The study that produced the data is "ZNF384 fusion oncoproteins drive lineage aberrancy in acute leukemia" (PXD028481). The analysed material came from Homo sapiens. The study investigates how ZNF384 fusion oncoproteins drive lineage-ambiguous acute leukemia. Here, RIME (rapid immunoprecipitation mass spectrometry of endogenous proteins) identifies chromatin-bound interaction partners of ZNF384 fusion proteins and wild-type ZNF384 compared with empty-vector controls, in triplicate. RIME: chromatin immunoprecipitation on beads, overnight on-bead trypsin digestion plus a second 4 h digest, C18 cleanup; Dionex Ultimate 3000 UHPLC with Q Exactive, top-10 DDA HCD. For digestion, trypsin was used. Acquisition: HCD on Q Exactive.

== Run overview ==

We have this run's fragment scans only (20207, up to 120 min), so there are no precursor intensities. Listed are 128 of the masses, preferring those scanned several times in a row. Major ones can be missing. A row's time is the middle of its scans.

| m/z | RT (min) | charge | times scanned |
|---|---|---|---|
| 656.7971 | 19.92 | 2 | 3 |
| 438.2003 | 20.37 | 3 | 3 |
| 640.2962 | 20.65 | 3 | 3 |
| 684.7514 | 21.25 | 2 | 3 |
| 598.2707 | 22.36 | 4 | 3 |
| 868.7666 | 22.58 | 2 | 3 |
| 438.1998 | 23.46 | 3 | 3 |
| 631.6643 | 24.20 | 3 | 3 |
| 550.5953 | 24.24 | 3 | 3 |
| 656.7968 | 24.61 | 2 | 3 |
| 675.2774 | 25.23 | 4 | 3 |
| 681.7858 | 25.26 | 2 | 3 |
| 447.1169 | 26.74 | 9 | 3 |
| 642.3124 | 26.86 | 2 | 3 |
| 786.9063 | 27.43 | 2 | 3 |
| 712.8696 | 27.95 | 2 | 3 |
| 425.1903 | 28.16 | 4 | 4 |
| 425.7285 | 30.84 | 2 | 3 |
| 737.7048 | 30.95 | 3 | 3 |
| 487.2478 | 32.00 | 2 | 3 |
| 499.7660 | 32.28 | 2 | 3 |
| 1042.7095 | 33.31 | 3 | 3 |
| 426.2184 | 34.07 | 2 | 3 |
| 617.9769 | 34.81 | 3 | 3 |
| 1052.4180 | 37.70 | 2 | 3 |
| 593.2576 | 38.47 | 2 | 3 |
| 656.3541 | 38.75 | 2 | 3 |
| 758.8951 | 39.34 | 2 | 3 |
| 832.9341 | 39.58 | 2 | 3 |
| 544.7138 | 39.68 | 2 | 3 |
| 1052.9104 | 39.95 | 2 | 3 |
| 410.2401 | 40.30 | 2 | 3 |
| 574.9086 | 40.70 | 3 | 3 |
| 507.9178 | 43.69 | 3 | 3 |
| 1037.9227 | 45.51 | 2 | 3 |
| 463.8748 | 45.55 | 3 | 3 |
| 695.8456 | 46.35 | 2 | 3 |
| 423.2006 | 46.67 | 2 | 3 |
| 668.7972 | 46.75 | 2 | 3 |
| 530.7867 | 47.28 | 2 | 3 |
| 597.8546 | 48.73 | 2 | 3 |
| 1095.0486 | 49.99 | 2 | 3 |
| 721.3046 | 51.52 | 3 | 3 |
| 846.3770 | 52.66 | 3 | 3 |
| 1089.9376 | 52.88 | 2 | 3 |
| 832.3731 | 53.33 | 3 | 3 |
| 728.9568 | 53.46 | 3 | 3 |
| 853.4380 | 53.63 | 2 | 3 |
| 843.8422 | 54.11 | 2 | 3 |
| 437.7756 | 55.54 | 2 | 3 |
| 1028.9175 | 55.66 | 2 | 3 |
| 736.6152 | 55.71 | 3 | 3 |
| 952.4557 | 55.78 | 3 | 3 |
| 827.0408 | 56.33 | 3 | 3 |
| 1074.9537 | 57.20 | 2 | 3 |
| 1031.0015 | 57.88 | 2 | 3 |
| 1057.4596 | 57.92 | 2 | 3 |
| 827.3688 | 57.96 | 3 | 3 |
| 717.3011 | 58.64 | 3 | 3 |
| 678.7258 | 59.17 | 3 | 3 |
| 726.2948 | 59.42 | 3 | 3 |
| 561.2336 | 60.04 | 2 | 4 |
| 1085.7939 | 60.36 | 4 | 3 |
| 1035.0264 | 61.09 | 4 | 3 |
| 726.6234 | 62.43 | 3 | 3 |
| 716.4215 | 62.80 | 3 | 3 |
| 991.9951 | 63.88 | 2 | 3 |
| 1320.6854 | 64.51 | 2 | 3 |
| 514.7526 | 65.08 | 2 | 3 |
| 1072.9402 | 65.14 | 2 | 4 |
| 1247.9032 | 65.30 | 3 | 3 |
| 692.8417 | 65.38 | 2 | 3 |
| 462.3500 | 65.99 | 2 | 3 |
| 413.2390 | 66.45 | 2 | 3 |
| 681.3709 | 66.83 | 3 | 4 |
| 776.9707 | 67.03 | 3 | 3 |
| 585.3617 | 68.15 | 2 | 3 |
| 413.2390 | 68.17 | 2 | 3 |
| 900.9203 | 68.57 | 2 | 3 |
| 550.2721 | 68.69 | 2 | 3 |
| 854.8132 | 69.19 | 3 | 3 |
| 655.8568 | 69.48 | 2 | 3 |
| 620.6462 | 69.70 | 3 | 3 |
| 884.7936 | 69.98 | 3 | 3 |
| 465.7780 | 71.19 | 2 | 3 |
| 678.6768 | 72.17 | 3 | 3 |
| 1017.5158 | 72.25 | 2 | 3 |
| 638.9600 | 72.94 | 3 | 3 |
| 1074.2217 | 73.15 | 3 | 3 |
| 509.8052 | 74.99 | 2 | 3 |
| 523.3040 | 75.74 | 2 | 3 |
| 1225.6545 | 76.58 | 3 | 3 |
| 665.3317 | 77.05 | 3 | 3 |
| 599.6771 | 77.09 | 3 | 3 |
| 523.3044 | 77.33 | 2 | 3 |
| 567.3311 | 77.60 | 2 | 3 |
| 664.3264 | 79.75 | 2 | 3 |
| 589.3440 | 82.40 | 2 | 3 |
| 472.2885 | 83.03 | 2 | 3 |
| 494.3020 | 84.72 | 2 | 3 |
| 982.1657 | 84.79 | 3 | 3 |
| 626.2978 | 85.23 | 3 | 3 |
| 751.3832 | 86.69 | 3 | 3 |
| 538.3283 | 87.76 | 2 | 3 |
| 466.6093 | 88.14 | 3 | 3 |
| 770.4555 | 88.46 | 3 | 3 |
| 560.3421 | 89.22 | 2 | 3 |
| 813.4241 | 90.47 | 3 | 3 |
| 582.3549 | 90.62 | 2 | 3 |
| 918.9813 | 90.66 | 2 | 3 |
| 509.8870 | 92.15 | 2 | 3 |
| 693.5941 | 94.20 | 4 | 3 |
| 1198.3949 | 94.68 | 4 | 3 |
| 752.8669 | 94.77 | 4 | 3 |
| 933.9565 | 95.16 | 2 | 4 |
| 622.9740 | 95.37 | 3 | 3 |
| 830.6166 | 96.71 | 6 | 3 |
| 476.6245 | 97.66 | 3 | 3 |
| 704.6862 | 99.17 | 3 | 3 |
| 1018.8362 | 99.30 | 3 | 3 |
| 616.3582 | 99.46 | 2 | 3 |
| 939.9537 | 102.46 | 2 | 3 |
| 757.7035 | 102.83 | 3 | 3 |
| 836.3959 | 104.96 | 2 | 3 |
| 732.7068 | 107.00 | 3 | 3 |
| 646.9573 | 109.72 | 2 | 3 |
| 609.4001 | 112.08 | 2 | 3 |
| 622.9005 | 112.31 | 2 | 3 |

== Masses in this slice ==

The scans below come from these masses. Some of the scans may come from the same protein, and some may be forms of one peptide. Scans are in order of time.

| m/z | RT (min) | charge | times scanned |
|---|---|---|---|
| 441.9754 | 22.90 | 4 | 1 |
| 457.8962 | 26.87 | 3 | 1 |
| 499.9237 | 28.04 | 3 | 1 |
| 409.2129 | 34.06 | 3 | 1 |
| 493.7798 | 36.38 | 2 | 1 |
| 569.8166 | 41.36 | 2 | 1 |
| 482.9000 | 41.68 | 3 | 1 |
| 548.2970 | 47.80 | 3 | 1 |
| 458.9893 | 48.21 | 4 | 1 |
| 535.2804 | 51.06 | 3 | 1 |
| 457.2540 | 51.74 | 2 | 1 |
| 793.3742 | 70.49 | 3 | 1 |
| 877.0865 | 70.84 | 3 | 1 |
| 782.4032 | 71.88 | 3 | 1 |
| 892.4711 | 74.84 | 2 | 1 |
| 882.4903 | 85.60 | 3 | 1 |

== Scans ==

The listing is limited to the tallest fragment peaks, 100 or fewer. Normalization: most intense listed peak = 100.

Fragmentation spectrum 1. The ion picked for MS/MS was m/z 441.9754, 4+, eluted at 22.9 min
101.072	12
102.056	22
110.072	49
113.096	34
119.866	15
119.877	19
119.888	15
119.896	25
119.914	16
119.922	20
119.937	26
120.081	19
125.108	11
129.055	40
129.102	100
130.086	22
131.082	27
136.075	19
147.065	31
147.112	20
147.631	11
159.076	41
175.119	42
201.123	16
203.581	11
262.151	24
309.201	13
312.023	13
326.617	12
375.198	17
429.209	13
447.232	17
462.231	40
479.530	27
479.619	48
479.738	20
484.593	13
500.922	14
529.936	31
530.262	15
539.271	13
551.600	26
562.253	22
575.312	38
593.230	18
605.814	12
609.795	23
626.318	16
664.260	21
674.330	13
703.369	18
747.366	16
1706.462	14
Marked peaks: 175.119 = y1, 375.198 = y3, 462.231 = y4, 575.312 = y5, 703.369 = y6, 609.795 = y10++, 747.366 = y12++, 201.123 = b2, 530.262 = b5-NH3, 101.072 = Q immonium, 102.056 = E immonium
Best match: ISAM[Oxidation]KEEKEQLSAER [secure, 99%]

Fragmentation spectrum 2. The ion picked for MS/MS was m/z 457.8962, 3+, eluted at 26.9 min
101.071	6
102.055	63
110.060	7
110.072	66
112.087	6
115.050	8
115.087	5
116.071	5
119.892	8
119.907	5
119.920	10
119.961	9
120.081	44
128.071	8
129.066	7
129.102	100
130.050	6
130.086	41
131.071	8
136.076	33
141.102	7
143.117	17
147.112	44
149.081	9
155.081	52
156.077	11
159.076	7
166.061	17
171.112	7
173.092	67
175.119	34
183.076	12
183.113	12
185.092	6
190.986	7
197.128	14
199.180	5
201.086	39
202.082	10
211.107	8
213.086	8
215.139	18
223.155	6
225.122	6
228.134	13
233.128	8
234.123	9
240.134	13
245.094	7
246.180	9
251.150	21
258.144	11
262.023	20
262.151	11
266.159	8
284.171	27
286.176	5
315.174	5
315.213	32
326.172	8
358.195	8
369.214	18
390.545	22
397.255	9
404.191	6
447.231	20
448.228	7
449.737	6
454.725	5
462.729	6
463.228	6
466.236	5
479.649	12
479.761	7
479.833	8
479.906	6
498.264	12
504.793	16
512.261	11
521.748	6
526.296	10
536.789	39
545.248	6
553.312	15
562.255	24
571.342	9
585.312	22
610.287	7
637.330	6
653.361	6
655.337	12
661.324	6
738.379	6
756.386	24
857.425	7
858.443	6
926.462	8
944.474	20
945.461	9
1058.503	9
Marked peaks: 147.112 = y1, 284.171 = y2, 397.255 = y3, 526.296 = y4, 655.337 = y5, 756.386 = y6, 857.425 = y7, 944.474 = y8, 1058.503 = y9, 201.086 = b2, 129.102 = y1-H2O, 130.086 = y1-NH3, 266.159 = y2-H2O, 637.330 = y5-H2O, 738.379 = y6-H2O, 926.462 = y8-H2O, 183.076 = b2-H2O, 173.092 = a2, 286.176 = a3, 102.055 = E immonium, 110.072 = H immonium
Best match: AELNSTTEELHK [secure, 99%]

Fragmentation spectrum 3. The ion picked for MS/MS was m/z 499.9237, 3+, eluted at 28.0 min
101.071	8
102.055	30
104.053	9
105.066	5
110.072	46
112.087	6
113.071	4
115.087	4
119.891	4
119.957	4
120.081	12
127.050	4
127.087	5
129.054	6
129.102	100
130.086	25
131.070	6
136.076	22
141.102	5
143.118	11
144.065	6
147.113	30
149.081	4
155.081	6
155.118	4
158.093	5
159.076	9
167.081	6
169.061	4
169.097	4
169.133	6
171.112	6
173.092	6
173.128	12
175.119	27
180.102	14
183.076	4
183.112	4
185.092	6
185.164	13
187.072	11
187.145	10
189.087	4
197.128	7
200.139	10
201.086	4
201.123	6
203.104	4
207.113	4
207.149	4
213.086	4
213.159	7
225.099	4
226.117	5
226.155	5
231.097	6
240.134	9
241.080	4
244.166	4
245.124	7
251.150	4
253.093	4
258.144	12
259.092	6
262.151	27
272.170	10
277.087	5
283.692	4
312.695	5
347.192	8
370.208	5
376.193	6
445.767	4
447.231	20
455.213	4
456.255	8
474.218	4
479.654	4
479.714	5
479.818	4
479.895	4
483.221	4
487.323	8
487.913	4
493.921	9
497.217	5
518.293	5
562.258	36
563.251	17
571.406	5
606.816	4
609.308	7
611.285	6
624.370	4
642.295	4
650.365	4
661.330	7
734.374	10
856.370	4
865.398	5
Marked peaks: 147.113 = y1, 487.323 = y4, 244.166 = y4++, 312.695 = y5++, 370.208 = y6++, 606.816 = y10++, 187.072 = b2, 258.144 = b5++, 129.102 = y1-H2O, 130.086 = y1-NH3, 169.061 = b2-H2O, 856.370 = b8-H2O, 497.217 = b9-H2O++, 102.055 = a1, 159.076 = a2, 493.921 = parent-H2O+++, 474.218 = internal-KTEN[Deamidated], 110.072 = H immonium
Best match: EGVKTEN[Deamidated]DHINLK [probable, 95%]

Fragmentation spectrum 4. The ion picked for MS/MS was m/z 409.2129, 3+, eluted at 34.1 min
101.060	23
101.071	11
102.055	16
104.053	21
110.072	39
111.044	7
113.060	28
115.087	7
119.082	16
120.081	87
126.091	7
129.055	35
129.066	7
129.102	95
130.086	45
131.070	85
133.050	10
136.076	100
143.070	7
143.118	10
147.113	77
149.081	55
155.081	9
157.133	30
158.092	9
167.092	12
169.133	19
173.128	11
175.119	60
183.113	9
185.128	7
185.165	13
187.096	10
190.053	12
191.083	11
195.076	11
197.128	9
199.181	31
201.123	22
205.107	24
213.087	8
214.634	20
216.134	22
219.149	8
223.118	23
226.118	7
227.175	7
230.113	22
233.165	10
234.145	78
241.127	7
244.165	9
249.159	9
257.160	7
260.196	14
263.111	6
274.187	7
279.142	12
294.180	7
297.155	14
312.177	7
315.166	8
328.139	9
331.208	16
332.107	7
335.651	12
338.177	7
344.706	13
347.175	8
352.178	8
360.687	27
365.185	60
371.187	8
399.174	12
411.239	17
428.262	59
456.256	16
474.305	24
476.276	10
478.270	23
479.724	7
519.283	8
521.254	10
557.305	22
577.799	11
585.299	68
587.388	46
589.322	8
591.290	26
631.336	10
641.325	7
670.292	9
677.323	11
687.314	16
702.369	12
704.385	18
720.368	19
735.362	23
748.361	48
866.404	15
Marked peaks: 147.113 = y1, 234.145 = y2, 365.185 = y3, 478.270 = y4, 521.254 = y8++, 577.799 = y9++, 185.128 = b2, 456.256 = b4, 585.299 = b5, 748.361 = b6, 129.102 = y1-H2O, 130.086 = y1-NH3, 216.134 = y2-H2O, 347.175 = y3-H2O, 157.133 = a2, 428.262 = a4, 557.305 = a5, 720.368 = a6, 102.055 = E immonium, 104.053 = M immonium, 136.076 = Y immonium
Best match: ALRDEYIMSK [secure, 99%]

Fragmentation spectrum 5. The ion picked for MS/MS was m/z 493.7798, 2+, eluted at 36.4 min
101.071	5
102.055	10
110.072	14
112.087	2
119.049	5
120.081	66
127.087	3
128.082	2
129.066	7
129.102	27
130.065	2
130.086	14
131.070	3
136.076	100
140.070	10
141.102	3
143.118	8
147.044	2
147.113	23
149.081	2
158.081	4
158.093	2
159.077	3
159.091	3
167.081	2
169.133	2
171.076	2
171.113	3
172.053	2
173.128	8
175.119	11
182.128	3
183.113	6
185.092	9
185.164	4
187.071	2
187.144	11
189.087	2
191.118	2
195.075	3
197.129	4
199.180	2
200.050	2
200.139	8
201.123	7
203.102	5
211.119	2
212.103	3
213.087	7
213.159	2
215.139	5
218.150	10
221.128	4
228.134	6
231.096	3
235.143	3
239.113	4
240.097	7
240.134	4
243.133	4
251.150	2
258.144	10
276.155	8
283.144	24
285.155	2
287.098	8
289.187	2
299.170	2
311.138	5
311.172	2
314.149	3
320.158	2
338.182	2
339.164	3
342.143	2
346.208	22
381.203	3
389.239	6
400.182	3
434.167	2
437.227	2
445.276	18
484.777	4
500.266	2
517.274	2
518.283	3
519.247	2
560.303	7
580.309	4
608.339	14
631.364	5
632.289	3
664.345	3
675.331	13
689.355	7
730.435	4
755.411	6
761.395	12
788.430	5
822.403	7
Marked peaks: 147.113 = y1, 276.155 = y2, 389.239 = y3, 518.283 = y4, 631.364 = y5, 730.435 = y6, 129.102 = y1-H2O, 130.086 = y1-NH3, 258.144 = y2-H2O, 500.266 = y4-H2O, 239.113 = b2-H2O, 240.097 = b2-NH3, 338.182 = b3-H2O, 339.164 = b3-NH3, 580.309 = b5-H2O, 101.071 = a1, 484.777 = parent-H2O++, 102.055 = E immonium
Best match: QQVLELEK [probable, 90%]
Probable co-eluting peptide: ETFYVGAAK, charge 2, m/z 493.25; its peaks: 218.150 = y2, 231.096 = b2, 289.187 = y3, 346.208 = y4, 445.276 = y5, 608.339 = y6, 755.411 = y7

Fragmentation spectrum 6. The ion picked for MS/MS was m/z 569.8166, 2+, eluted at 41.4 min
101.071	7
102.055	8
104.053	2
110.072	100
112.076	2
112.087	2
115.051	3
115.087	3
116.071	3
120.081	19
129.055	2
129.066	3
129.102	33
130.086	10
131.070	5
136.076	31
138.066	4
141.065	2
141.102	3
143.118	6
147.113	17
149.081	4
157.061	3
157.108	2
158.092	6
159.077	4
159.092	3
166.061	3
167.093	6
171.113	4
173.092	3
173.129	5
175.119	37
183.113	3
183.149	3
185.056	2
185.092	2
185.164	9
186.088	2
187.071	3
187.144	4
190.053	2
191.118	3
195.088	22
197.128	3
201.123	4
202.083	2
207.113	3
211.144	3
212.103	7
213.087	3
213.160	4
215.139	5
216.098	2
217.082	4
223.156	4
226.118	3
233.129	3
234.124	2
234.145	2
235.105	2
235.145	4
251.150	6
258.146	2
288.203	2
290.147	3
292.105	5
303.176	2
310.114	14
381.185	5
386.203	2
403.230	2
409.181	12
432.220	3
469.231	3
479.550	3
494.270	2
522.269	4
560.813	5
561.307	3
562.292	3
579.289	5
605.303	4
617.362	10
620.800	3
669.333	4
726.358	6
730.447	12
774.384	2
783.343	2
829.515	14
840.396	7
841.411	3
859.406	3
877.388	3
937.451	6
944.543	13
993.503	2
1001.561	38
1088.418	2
Marked peaks: 175.119 = y1, 290.147 = y2, 403.230 = y3, 617.362 = y5, 730.447 = y6, 829.515 = y7, 944.543 = y8, 1001.561 = y9, 195.088 = b2, 310.114 = b3, 409.181 = b4, 522.269 = b5, 157.108 = y1-H2O, 158.092 = y1-NH3, 386.203 = y3-NH3, 292.105 = b3-H2O, 605.303 = b6-H2O, 167.093 = a2, 381.185 = a4, 494.270 = a5, 560.813 = parent-H2O++, 561.307 = parent-NH3++, 185.164 = internal-VI-CO, 187.144 = internal-IT-CO, 197.128 = internal-IT-H2O, 213.160 = internal-VI, 215.139 = internal-IT, 110.072 = H immonium, 112.087 = R-NH3 immonium
Best match: HGDVITIIDR [secure, 99%]

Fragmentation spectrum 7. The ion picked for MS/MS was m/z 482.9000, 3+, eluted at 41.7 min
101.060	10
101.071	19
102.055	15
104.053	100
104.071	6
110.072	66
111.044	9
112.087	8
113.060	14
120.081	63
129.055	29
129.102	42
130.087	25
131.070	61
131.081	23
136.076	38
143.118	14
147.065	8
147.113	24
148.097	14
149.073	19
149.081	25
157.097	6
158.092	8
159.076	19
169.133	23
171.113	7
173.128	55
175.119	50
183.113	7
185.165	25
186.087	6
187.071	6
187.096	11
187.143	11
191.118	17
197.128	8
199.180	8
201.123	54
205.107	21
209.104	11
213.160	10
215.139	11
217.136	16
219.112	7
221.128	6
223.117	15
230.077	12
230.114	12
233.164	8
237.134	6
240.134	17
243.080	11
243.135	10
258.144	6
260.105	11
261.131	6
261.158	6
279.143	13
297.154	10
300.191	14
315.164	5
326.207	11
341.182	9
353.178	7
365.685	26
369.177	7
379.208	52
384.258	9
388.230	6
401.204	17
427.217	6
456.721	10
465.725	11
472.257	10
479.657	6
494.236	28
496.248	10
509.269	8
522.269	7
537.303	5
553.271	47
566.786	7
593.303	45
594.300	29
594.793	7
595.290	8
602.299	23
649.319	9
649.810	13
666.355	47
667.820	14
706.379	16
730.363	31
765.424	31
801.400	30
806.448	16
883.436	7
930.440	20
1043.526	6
Marked peaks: 175.119 = y1, 379.208 = y3, 494.236 = y4, 593.303 = y5, 297.154 = y5++, 730.363 = y6, 365.685 = y6++, 801.400 = y7, 401.204 = y7++, 930.440 = y8, 465.725 = y8++, 1043.526 = y9, 522.269 = y9++, 594.300 = y11++, 260.105 = b2, 158.092 = y1-NH3, 456.721 = y8-H2O++, 649.319 = y12-H2O++, 649.810 = y12-NH3++, 243.080 = b2-NH3, 240.134 = internal-GSL-H2O, 258.144 = internal-GSL, 101.071 = Q immonium, 102.055 = E immonium, 104.053 = M immonium, 110.072 = H immonium, 112.087 = R-NH3 immonium, 120.081 = F immonium
Best match: MQGSLEAHVN[Deamidated]GFR [secure, 99%]

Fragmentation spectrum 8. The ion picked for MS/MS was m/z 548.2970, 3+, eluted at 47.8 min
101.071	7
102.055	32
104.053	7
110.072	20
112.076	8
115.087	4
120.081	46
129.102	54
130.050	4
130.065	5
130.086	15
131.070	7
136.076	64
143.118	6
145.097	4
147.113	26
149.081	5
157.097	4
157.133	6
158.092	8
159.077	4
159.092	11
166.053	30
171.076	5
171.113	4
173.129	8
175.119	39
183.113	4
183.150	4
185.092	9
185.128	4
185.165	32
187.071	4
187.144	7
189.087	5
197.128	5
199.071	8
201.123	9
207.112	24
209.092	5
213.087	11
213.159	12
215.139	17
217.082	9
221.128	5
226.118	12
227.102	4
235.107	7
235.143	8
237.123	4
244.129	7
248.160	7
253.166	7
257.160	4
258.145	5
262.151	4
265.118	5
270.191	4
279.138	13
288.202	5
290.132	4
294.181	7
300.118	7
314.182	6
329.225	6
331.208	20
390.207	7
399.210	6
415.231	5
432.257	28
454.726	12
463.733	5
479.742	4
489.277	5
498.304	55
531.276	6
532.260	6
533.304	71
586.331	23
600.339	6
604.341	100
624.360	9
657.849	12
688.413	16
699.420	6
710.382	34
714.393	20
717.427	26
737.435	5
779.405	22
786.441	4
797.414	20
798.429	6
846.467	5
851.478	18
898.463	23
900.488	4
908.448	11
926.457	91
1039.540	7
Marked peaks: 175.119 = y1, 331.208 = y3, 432.257 = y4, 533.304 = y5, 604.341 = y6, 717.427 = y7, 846.467 = y8, 270.191 = b2, 498.304 = b4, 710.382 = b6, 797.414 = b7, 399.210 = b7++, 926.457 = b8, 463.733 = b8++, 1039.540 = b9, 158.092 = y1-NH3, 257.160 = y2-NH3, 314.182 = y3-NH3, 415.231 = y4-NH3, 586.331 = y6-H2O, 699.420 = y7-H2O, 253.166 = b2-NH3, 779.405 = b7-H2O, 390.207 = b7-H2O++, 908.448 = b8-H2O, 454.726 = b8-H2O++, 898.463 = a8, 129.102 = internal-GV-CO, 157.097 = internal-GV, 157.133 = internal-IA-CO, 159.077 = internal-TG, 185.092 = internal-DP-CO, 185.128 = internal-IA, 189.087 = internal-SE-CO, 199.071 = internal-SE-H2O, 213.087 = internal-DP, 217.082 = internal-SE, 258.145 = internal-TGV, 300.118 = internal-PDS, 102.055 = E immonium
Best match: LRLDPDSEIATTGVR [secure, 99%]

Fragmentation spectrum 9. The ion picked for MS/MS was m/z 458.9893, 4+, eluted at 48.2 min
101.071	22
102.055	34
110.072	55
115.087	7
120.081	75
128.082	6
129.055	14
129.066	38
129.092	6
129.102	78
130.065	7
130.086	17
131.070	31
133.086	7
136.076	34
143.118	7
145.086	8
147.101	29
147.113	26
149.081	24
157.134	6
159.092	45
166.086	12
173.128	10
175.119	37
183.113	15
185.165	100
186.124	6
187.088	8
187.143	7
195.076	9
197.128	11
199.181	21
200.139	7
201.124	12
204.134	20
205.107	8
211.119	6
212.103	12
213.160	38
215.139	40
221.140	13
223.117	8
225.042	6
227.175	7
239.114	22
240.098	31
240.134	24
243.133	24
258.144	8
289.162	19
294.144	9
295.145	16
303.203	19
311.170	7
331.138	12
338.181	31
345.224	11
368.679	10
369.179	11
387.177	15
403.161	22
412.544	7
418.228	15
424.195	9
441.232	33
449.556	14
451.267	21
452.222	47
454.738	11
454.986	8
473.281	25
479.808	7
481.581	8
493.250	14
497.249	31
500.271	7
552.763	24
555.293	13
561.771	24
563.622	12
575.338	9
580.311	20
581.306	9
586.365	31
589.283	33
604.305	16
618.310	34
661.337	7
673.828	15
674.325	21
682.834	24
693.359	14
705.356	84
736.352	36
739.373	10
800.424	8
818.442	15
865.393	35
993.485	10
Marked peaks: 175.119 = y1, 289.162 = y2, 145.086 = y2++, 452.222 = y3, 589.283 = y4, 295.145 = y4++, 736.352 = y5, 368.679 = y5++, 865.393 = y6, 993.485 = y7, 497.249 = y7++, 561.771 = y8++, 618.310 = y9++, 412.544 = y9+++, 682.834 = y10++, 739.373 = y11++, 493.250 = y11+++, 424.195 = y6-H2O++, 552.763 = y8-H2O++, 673.828 = y10-H2O++, 674.325 = y10-NH3++, 239.114 = b2-H2O, 240.098 = b2-NH3, 338.181 = b3-H2O, 451.267 = b4-H2O, 580.311 = b5-H2O, 101.071 = a1, 500.271 = internal-ELEK, 102.055 = E immonium, 110.072 = H immonium, 120.081 = F immonium, 136.076 = Y immonium
Best match: QQVLELEKEFHYNR [secure, 99%]

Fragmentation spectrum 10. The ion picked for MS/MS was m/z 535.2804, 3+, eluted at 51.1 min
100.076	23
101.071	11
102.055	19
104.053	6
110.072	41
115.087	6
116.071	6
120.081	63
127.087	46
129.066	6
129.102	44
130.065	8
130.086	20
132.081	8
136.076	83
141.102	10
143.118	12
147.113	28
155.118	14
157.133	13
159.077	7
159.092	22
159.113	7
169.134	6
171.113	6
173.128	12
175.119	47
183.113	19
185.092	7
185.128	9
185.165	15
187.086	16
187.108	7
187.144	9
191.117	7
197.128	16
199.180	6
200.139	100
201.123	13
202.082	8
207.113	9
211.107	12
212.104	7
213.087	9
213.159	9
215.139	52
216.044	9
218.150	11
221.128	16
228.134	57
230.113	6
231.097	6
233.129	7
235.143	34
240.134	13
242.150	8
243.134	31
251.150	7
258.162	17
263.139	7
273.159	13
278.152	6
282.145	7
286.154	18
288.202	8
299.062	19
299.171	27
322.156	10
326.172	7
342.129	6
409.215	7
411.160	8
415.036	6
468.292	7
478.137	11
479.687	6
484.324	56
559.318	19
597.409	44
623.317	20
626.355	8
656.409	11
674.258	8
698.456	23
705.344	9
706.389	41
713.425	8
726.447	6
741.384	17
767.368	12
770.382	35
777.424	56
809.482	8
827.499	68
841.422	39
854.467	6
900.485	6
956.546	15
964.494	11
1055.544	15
Marked peaks: 147.113 = y1, 218.150 = y2, 468.292 = y4, 626.355 = y6, 741.384 = y7, 854.467 = y8, 1055.544 = y10, 286.154 = b2, 129.102 = y1-H2O, 130.086 = y1-NH3, 200.139 = y2-H2O, 201.123 = y2-NH3, 258.162 = a2, 110.072 = H immonium, 136.076 = Y immonium, 159.092 = W immonium
Best match: VWYVSNIDGTHIAK selected as M+1 [probable, 90%]

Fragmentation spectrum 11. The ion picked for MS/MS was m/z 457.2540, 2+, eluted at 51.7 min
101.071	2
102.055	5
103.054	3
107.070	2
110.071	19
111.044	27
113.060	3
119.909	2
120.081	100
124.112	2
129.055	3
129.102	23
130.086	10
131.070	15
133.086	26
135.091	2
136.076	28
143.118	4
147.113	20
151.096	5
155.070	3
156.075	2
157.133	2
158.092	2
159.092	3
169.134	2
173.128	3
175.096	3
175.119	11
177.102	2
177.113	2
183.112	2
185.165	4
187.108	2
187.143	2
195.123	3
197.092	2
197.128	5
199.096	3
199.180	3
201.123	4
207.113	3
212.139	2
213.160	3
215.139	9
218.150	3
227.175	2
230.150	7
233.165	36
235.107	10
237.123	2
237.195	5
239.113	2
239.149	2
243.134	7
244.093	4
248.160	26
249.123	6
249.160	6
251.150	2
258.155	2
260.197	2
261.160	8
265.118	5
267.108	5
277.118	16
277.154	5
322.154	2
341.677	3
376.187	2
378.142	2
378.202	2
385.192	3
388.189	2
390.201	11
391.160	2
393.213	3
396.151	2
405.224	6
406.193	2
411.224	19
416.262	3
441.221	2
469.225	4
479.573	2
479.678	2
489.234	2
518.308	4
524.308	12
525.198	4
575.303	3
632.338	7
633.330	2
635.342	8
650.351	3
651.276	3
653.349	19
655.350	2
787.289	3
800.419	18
Marked peaks: 147.113 = y1, 248.160 = y2, 411.224 = y3, 524.308 = y4, 653.349 = y5, 800.419 = y6, 261.160 = b2, 390.201 = b3, 129.102 = y1-H2O, 130.086 = y1-NH3, 230.150 = y2-H2O, 393.213 = y3-H2O, 635.342 = y5-H2O, 233.165 = a2, 215.139 = internal-EL-CO, 237.123 = internal-YT-CO, 243.134 = internal-EL, 249.123 = internal-FE-CO, 249.160 = internal-LY-CO, 265.118 = internal-YT, 277.118 = internal-FE, 277.154 = internal-LY, 378.202 = internal-LYT, 102.055 = E immonium, 120.081 = F immonium, 136.076 = Y immonium
Best match: LFELYTK [secure, 99%]

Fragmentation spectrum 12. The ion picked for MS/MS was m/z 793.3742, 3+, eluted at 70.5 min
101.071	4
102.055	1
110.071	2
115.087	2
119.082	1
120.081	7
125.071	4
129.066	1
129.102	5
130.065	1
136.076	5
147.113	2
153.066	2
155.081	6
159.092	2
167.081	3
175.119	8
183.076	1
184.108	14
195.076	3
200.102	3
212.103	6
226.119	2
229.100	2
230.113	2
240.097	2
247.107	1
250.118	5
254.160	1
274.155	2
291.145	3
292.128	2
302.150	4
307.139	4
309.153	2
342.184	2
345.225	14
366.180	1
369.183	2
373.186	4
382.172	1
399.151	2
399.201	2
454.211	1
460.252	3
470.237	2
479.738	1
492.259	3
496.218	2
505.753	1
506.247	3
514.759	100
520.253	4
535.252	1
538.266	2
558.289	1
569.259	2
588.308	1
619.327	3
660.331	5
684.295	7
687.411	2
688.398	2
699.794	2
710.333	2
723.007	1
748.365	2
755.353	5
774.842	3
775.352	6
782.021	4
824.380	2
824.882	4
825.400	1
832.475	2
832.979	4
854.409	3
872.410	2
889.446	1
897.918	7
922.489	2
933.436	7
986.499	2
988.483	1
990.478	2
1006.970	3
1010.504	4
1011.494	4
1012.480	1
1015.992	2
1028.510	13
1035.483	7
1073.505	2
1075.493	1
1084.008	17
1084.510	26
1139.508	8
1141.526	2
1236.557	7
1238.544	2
Marked peaks: 175.119 = y1, 345.225 = y3, 460.252 = y4, 660.331 = y6, 775.352 = y7, 1028.510 = y9, 514.759 = y9++, 710.333 = y12++, 774.842 = y13++, 824.380 = y14++, 897.918 = y15++, 933.436 = y16++, 1006.970 = y17++, 1035.483 = y18++, 1084.008 = y19++, 723.007 = y19+++, 755.353 = y20+++, 212.103 = b2, 309.153 = b3, 366.180 = b4, 1010.504 = y9-H2O, 1011.494 = y9-NH3, 505.753 = y9-H2O++, 506.247 = y9-NH3++, 1075.493 = y19-NH3++, 195.076 = b2-NH3, 291.145 = b3-H2O, 292.128 = b3-NH3, 496.218 = b5-NH3, 184.108 = a2, 155.081 = internal-PG, 254.160 = internal-PR, 302.150 = internal-PGF, 373.186 = internal-PGFA, 399.201 = internal-PPGF, 470.237 = internal-PPGFA, 520.253 = internal-PGFAF, 619.327 = internal-PGFAFV, 684.295 = internal-PRDAED, 102.055 = E immonium, 120.081 = F immonium, 824.882 = y14++ isotope, 1084.510 = y19++ isotope
Best match: NPPGFAFVEFEDPRDAEDAVR [secure, 99%]

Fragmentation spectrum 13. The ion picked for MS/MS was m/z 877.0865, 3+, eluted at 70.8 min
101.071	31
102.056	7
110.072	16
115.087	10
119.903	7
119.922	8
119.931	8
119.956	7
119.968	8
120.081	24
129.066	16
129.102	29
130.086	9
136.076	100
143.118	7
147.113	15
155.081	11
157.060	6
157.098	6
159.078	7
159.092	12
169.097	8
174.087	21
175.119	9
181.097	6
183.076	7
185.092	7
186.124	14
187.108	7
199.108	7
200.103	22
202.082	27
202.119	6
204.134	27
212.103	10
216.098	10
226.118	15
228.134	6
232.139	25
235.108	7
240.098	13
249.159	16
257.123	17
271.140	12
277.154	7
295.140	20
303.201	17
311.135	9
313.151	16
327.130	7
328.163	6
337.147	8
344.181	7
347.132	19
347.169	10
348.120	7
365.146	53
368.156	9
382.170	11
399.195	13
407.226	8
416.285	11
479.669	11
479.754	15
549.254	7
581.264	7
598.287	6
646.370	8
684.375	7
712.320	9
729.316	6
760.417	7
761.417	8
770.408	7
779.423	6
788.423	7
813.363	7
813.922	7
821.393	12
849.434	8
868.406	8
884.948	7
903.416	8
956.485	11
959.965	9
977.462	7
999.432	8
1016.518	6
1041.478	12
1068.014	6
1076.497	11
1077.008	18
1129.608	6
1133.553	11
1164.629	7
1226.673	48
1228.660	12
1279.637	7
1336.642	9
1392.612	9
Marked peaks: 147.113 = y1, 204.134 = y2, 303.201 = y3, 416.285 = y4, 646.370 = y6, 760.417 = y7, 1164.629 = y11, 1279.637 = y12, 1076.497 = y20++, 202.082 = b2, 365.146 = b3, 712.320 = b6, 129.102 = y1-H2O, 130.086 = y1-NH3, 186.124 = y2-H2O, 187.108 = y2-NH3, 1068.014 = y20-NH3++, 347.132 = b3-H2O, 348.120 = b3-NH3, 174.087 = a2, 337.147 = a3, 344.181 = internal-TEL, 102.056 = E immonium, 110.072 = H immonium, 120.081 = F immonium, 136.076 = Y immonium, 1077.008 = y20++ isotope
Best match: NSYIAYIEDHSGN[Deamidated]GTFVNTELVGK [probable, 90%]

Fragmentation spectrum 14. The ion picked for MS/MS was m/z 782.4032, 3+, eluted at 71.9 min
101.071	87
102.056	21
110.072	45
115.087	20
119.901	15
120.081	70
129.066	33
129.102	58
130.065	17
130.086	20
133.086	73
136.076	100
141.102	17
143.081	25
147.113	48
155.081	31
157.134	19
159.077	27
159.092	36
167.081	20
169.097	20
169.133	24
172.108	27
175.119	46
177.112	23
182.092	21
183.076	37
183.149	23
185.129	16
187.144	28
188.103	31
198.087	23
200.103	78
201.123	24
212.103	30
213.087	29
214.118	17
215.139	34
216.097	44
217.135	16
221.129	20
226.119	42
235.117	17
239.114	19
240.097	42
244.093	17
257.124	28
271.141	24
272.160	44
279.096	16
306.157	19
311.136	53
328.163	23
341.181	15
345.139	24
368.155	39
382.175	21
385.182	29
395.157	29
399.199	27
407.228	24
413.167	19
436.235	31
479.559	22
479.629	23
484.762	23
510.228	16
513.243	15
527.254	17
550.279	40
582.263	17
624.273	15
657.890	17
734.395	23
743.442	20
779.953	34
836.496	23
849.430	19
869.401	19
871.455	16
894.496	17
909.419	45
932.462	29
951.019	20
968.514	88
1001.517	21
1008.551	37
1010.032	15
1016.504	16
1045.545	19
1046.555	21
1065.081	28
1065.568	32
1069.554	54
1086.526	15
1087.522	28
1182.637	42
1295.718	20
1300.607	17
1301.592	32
Marked peaks: 175.119 = y1, 550.279 = y4, 734.395 = y6, 871.455 = y7, 436.235 = y7++, 968.514 = y8, 484.762 = y8++, 1069.554 = y9, 1182.637 = y10, 1295.718 = y11, 200.103 = b2, 182.092 = b2-H2O, 183.076 = b2-NH3, 311.136 = b3-H2O, 413.167 = b4-NH3, 869.401 = b8-H2O, 101.071 = a1, 172.108 = a2, 306.157 = internal-PHA, 345.139 = internal-TQD, 102.056 = E immonium, 110.072 = H immonium, 120.081 = F immonium, 136.076 = Y immonium
Best match: QAETLTQDYIITPHALPMFR [probable, 90%]

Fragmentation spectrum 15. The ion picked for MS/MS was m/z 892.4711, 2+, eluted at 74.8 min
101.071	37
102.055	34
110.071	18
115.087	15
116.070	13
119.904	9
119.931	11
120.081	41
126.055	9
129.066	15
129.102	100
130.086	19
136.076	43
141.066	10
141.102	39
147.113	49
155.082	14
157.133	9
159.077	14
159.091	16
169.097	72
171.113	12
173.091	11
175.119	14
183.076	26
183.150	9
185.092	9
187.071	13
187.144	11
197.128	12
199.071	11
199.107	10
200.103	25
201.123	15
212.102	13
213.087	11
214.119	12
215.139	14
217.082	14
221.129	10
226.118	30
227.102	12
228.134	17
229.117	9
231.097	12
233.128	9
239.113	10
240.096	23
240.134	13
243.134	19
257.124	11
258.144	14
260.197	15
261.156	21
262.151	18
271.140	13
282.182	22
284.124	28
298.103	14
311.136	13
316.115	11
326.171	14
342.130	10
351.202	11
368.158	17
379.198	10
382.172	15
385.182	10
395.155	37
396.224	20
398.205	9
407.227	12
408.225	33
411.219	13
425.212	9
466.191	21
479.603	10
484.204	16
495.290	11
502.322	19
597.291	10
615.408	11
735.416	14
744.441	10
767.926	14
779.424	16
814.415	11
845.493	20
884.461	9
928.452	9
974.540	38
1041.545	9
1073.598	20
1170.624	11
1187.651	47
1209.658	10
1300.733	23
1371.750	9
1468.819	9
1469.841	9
Marked peaks: 147.113 = y1, 260.197 = y2, 502.322 = y4, 615.408 = y5, 744.441 = y6, 845.493 = y7, 974.540 = y8, 1073.598 = y9, 1187.651 = y10, 1300.733 = y11, 1468.819 = y13, 316.115 = b3, 484.204 = b5, 597.291 = b6, 129.102 = y1-H2O, 130.086 = y1-NH3, 1170.624 = y10-NH3, 183.076 = b2-H2O, 298.103 = b3-H2O, 395.155 = b4-H2O, 466.191 = b5-H2O, 102.055 = a1, 173.091 = a2, 282.182 = internal-PAL, 284.124 = internal-ADP, 396.224 = internal-PALN, 495.290 = internal-PALNV
Best match: EADPALNVETEIEILK [secure, 99%]

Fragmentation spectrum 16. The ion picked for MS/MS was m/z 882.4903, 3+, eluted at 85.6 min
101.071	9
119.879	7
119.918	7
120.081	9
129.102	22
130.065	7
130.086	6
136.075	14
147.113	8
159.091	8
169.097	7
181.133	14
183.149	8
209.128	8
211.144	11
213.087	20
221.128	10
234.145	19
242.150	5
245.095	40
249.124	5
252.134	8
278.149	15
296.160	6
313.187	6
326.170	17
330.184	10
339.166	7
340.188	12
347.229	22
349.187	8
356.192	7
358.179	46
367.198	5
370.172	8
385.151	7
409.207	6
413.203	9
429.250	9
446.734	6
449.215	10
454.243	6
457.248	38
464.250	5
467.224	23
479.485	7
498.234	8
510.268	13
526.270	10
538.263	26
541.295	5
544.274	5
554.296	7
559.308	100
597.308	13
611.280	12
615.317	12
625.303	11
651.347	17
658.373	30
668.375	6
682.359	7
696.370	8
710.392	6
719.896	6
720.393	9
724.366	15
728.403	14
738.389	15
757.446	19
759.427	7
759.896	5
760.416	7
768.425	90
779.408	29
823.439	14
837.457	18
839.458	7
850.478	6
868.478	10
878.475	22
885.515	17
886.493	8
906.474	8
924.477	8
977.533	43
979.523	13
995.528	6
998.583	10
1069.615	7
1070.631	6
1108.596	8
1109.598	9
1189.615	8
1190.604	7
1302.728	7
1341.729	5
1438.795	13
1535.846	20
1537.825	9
Marked peaks: no assignments
Best match: no peptide assigned

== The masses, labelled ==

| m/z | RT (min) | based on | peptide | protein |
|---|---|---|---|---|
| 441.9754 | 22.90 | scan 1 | ISAM[Oxidation]KEEKEQLSAER | SMC3 |
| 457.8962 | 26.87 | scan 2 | AELNSTTEELHK | KIF20A |
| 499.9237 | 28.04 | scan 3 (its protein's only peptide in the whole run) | EGVKTEN[Deamidated]DHINLK | SUMO3 (rests on one peptide) |
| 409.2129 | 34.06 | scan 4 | ALRDEYIMSK | CHEK2 |
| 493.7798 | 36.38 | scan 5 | QQVLELEK | HOXB4 (or a close relative) |
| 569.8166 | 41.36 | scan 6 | HGDVITIIDR | MKI67 |
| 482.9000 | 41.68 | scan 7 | MQGSLEAHVN[Deamidated]GFR | SUPT16H |
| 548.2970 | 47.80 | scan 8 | LRLDPDSEIATTGVR | PIAS4 |
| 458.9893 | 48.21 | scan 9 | QQVLELEKEFHYNR | HOXB4 (or a close relative) |
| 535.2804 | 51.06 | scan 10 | VWYVSNIDGTHIAK selected as M+1 | - |
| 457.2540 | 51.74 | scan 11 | LFELYTK | UBR7 |
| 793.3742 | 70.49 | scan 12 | NPPGFAFVEFEDPRDAEDAVR | SRSF7 |
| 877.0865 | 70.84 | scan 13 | NSYIAYIEDHSGN[Deamidated]GTFVNTELVGK | CHEK2 |
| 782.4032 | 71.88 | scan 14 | QAETLTQDYIITPHALPMFR | WDR70 |
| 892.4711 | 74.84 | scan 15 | EADPALNVETEIEILK | CHEK2 |
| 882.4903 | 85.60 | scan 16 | unlabelled | - |

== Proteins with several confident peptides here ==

- Scans 4, 13 and 15: 3 peptides of Serine/threonine-protein kinase Chk2 (CHEK2, O96017). These scans cover residues 154-177, 215-224 and 263-278 of its 543 residues.
- Scans 5 and 9: 2 peptides of Homeobox protein Hox-B4 (HOXB4, P17483). These scans cover residues 172-185 of its 251 residues. Each could also come from a close relative.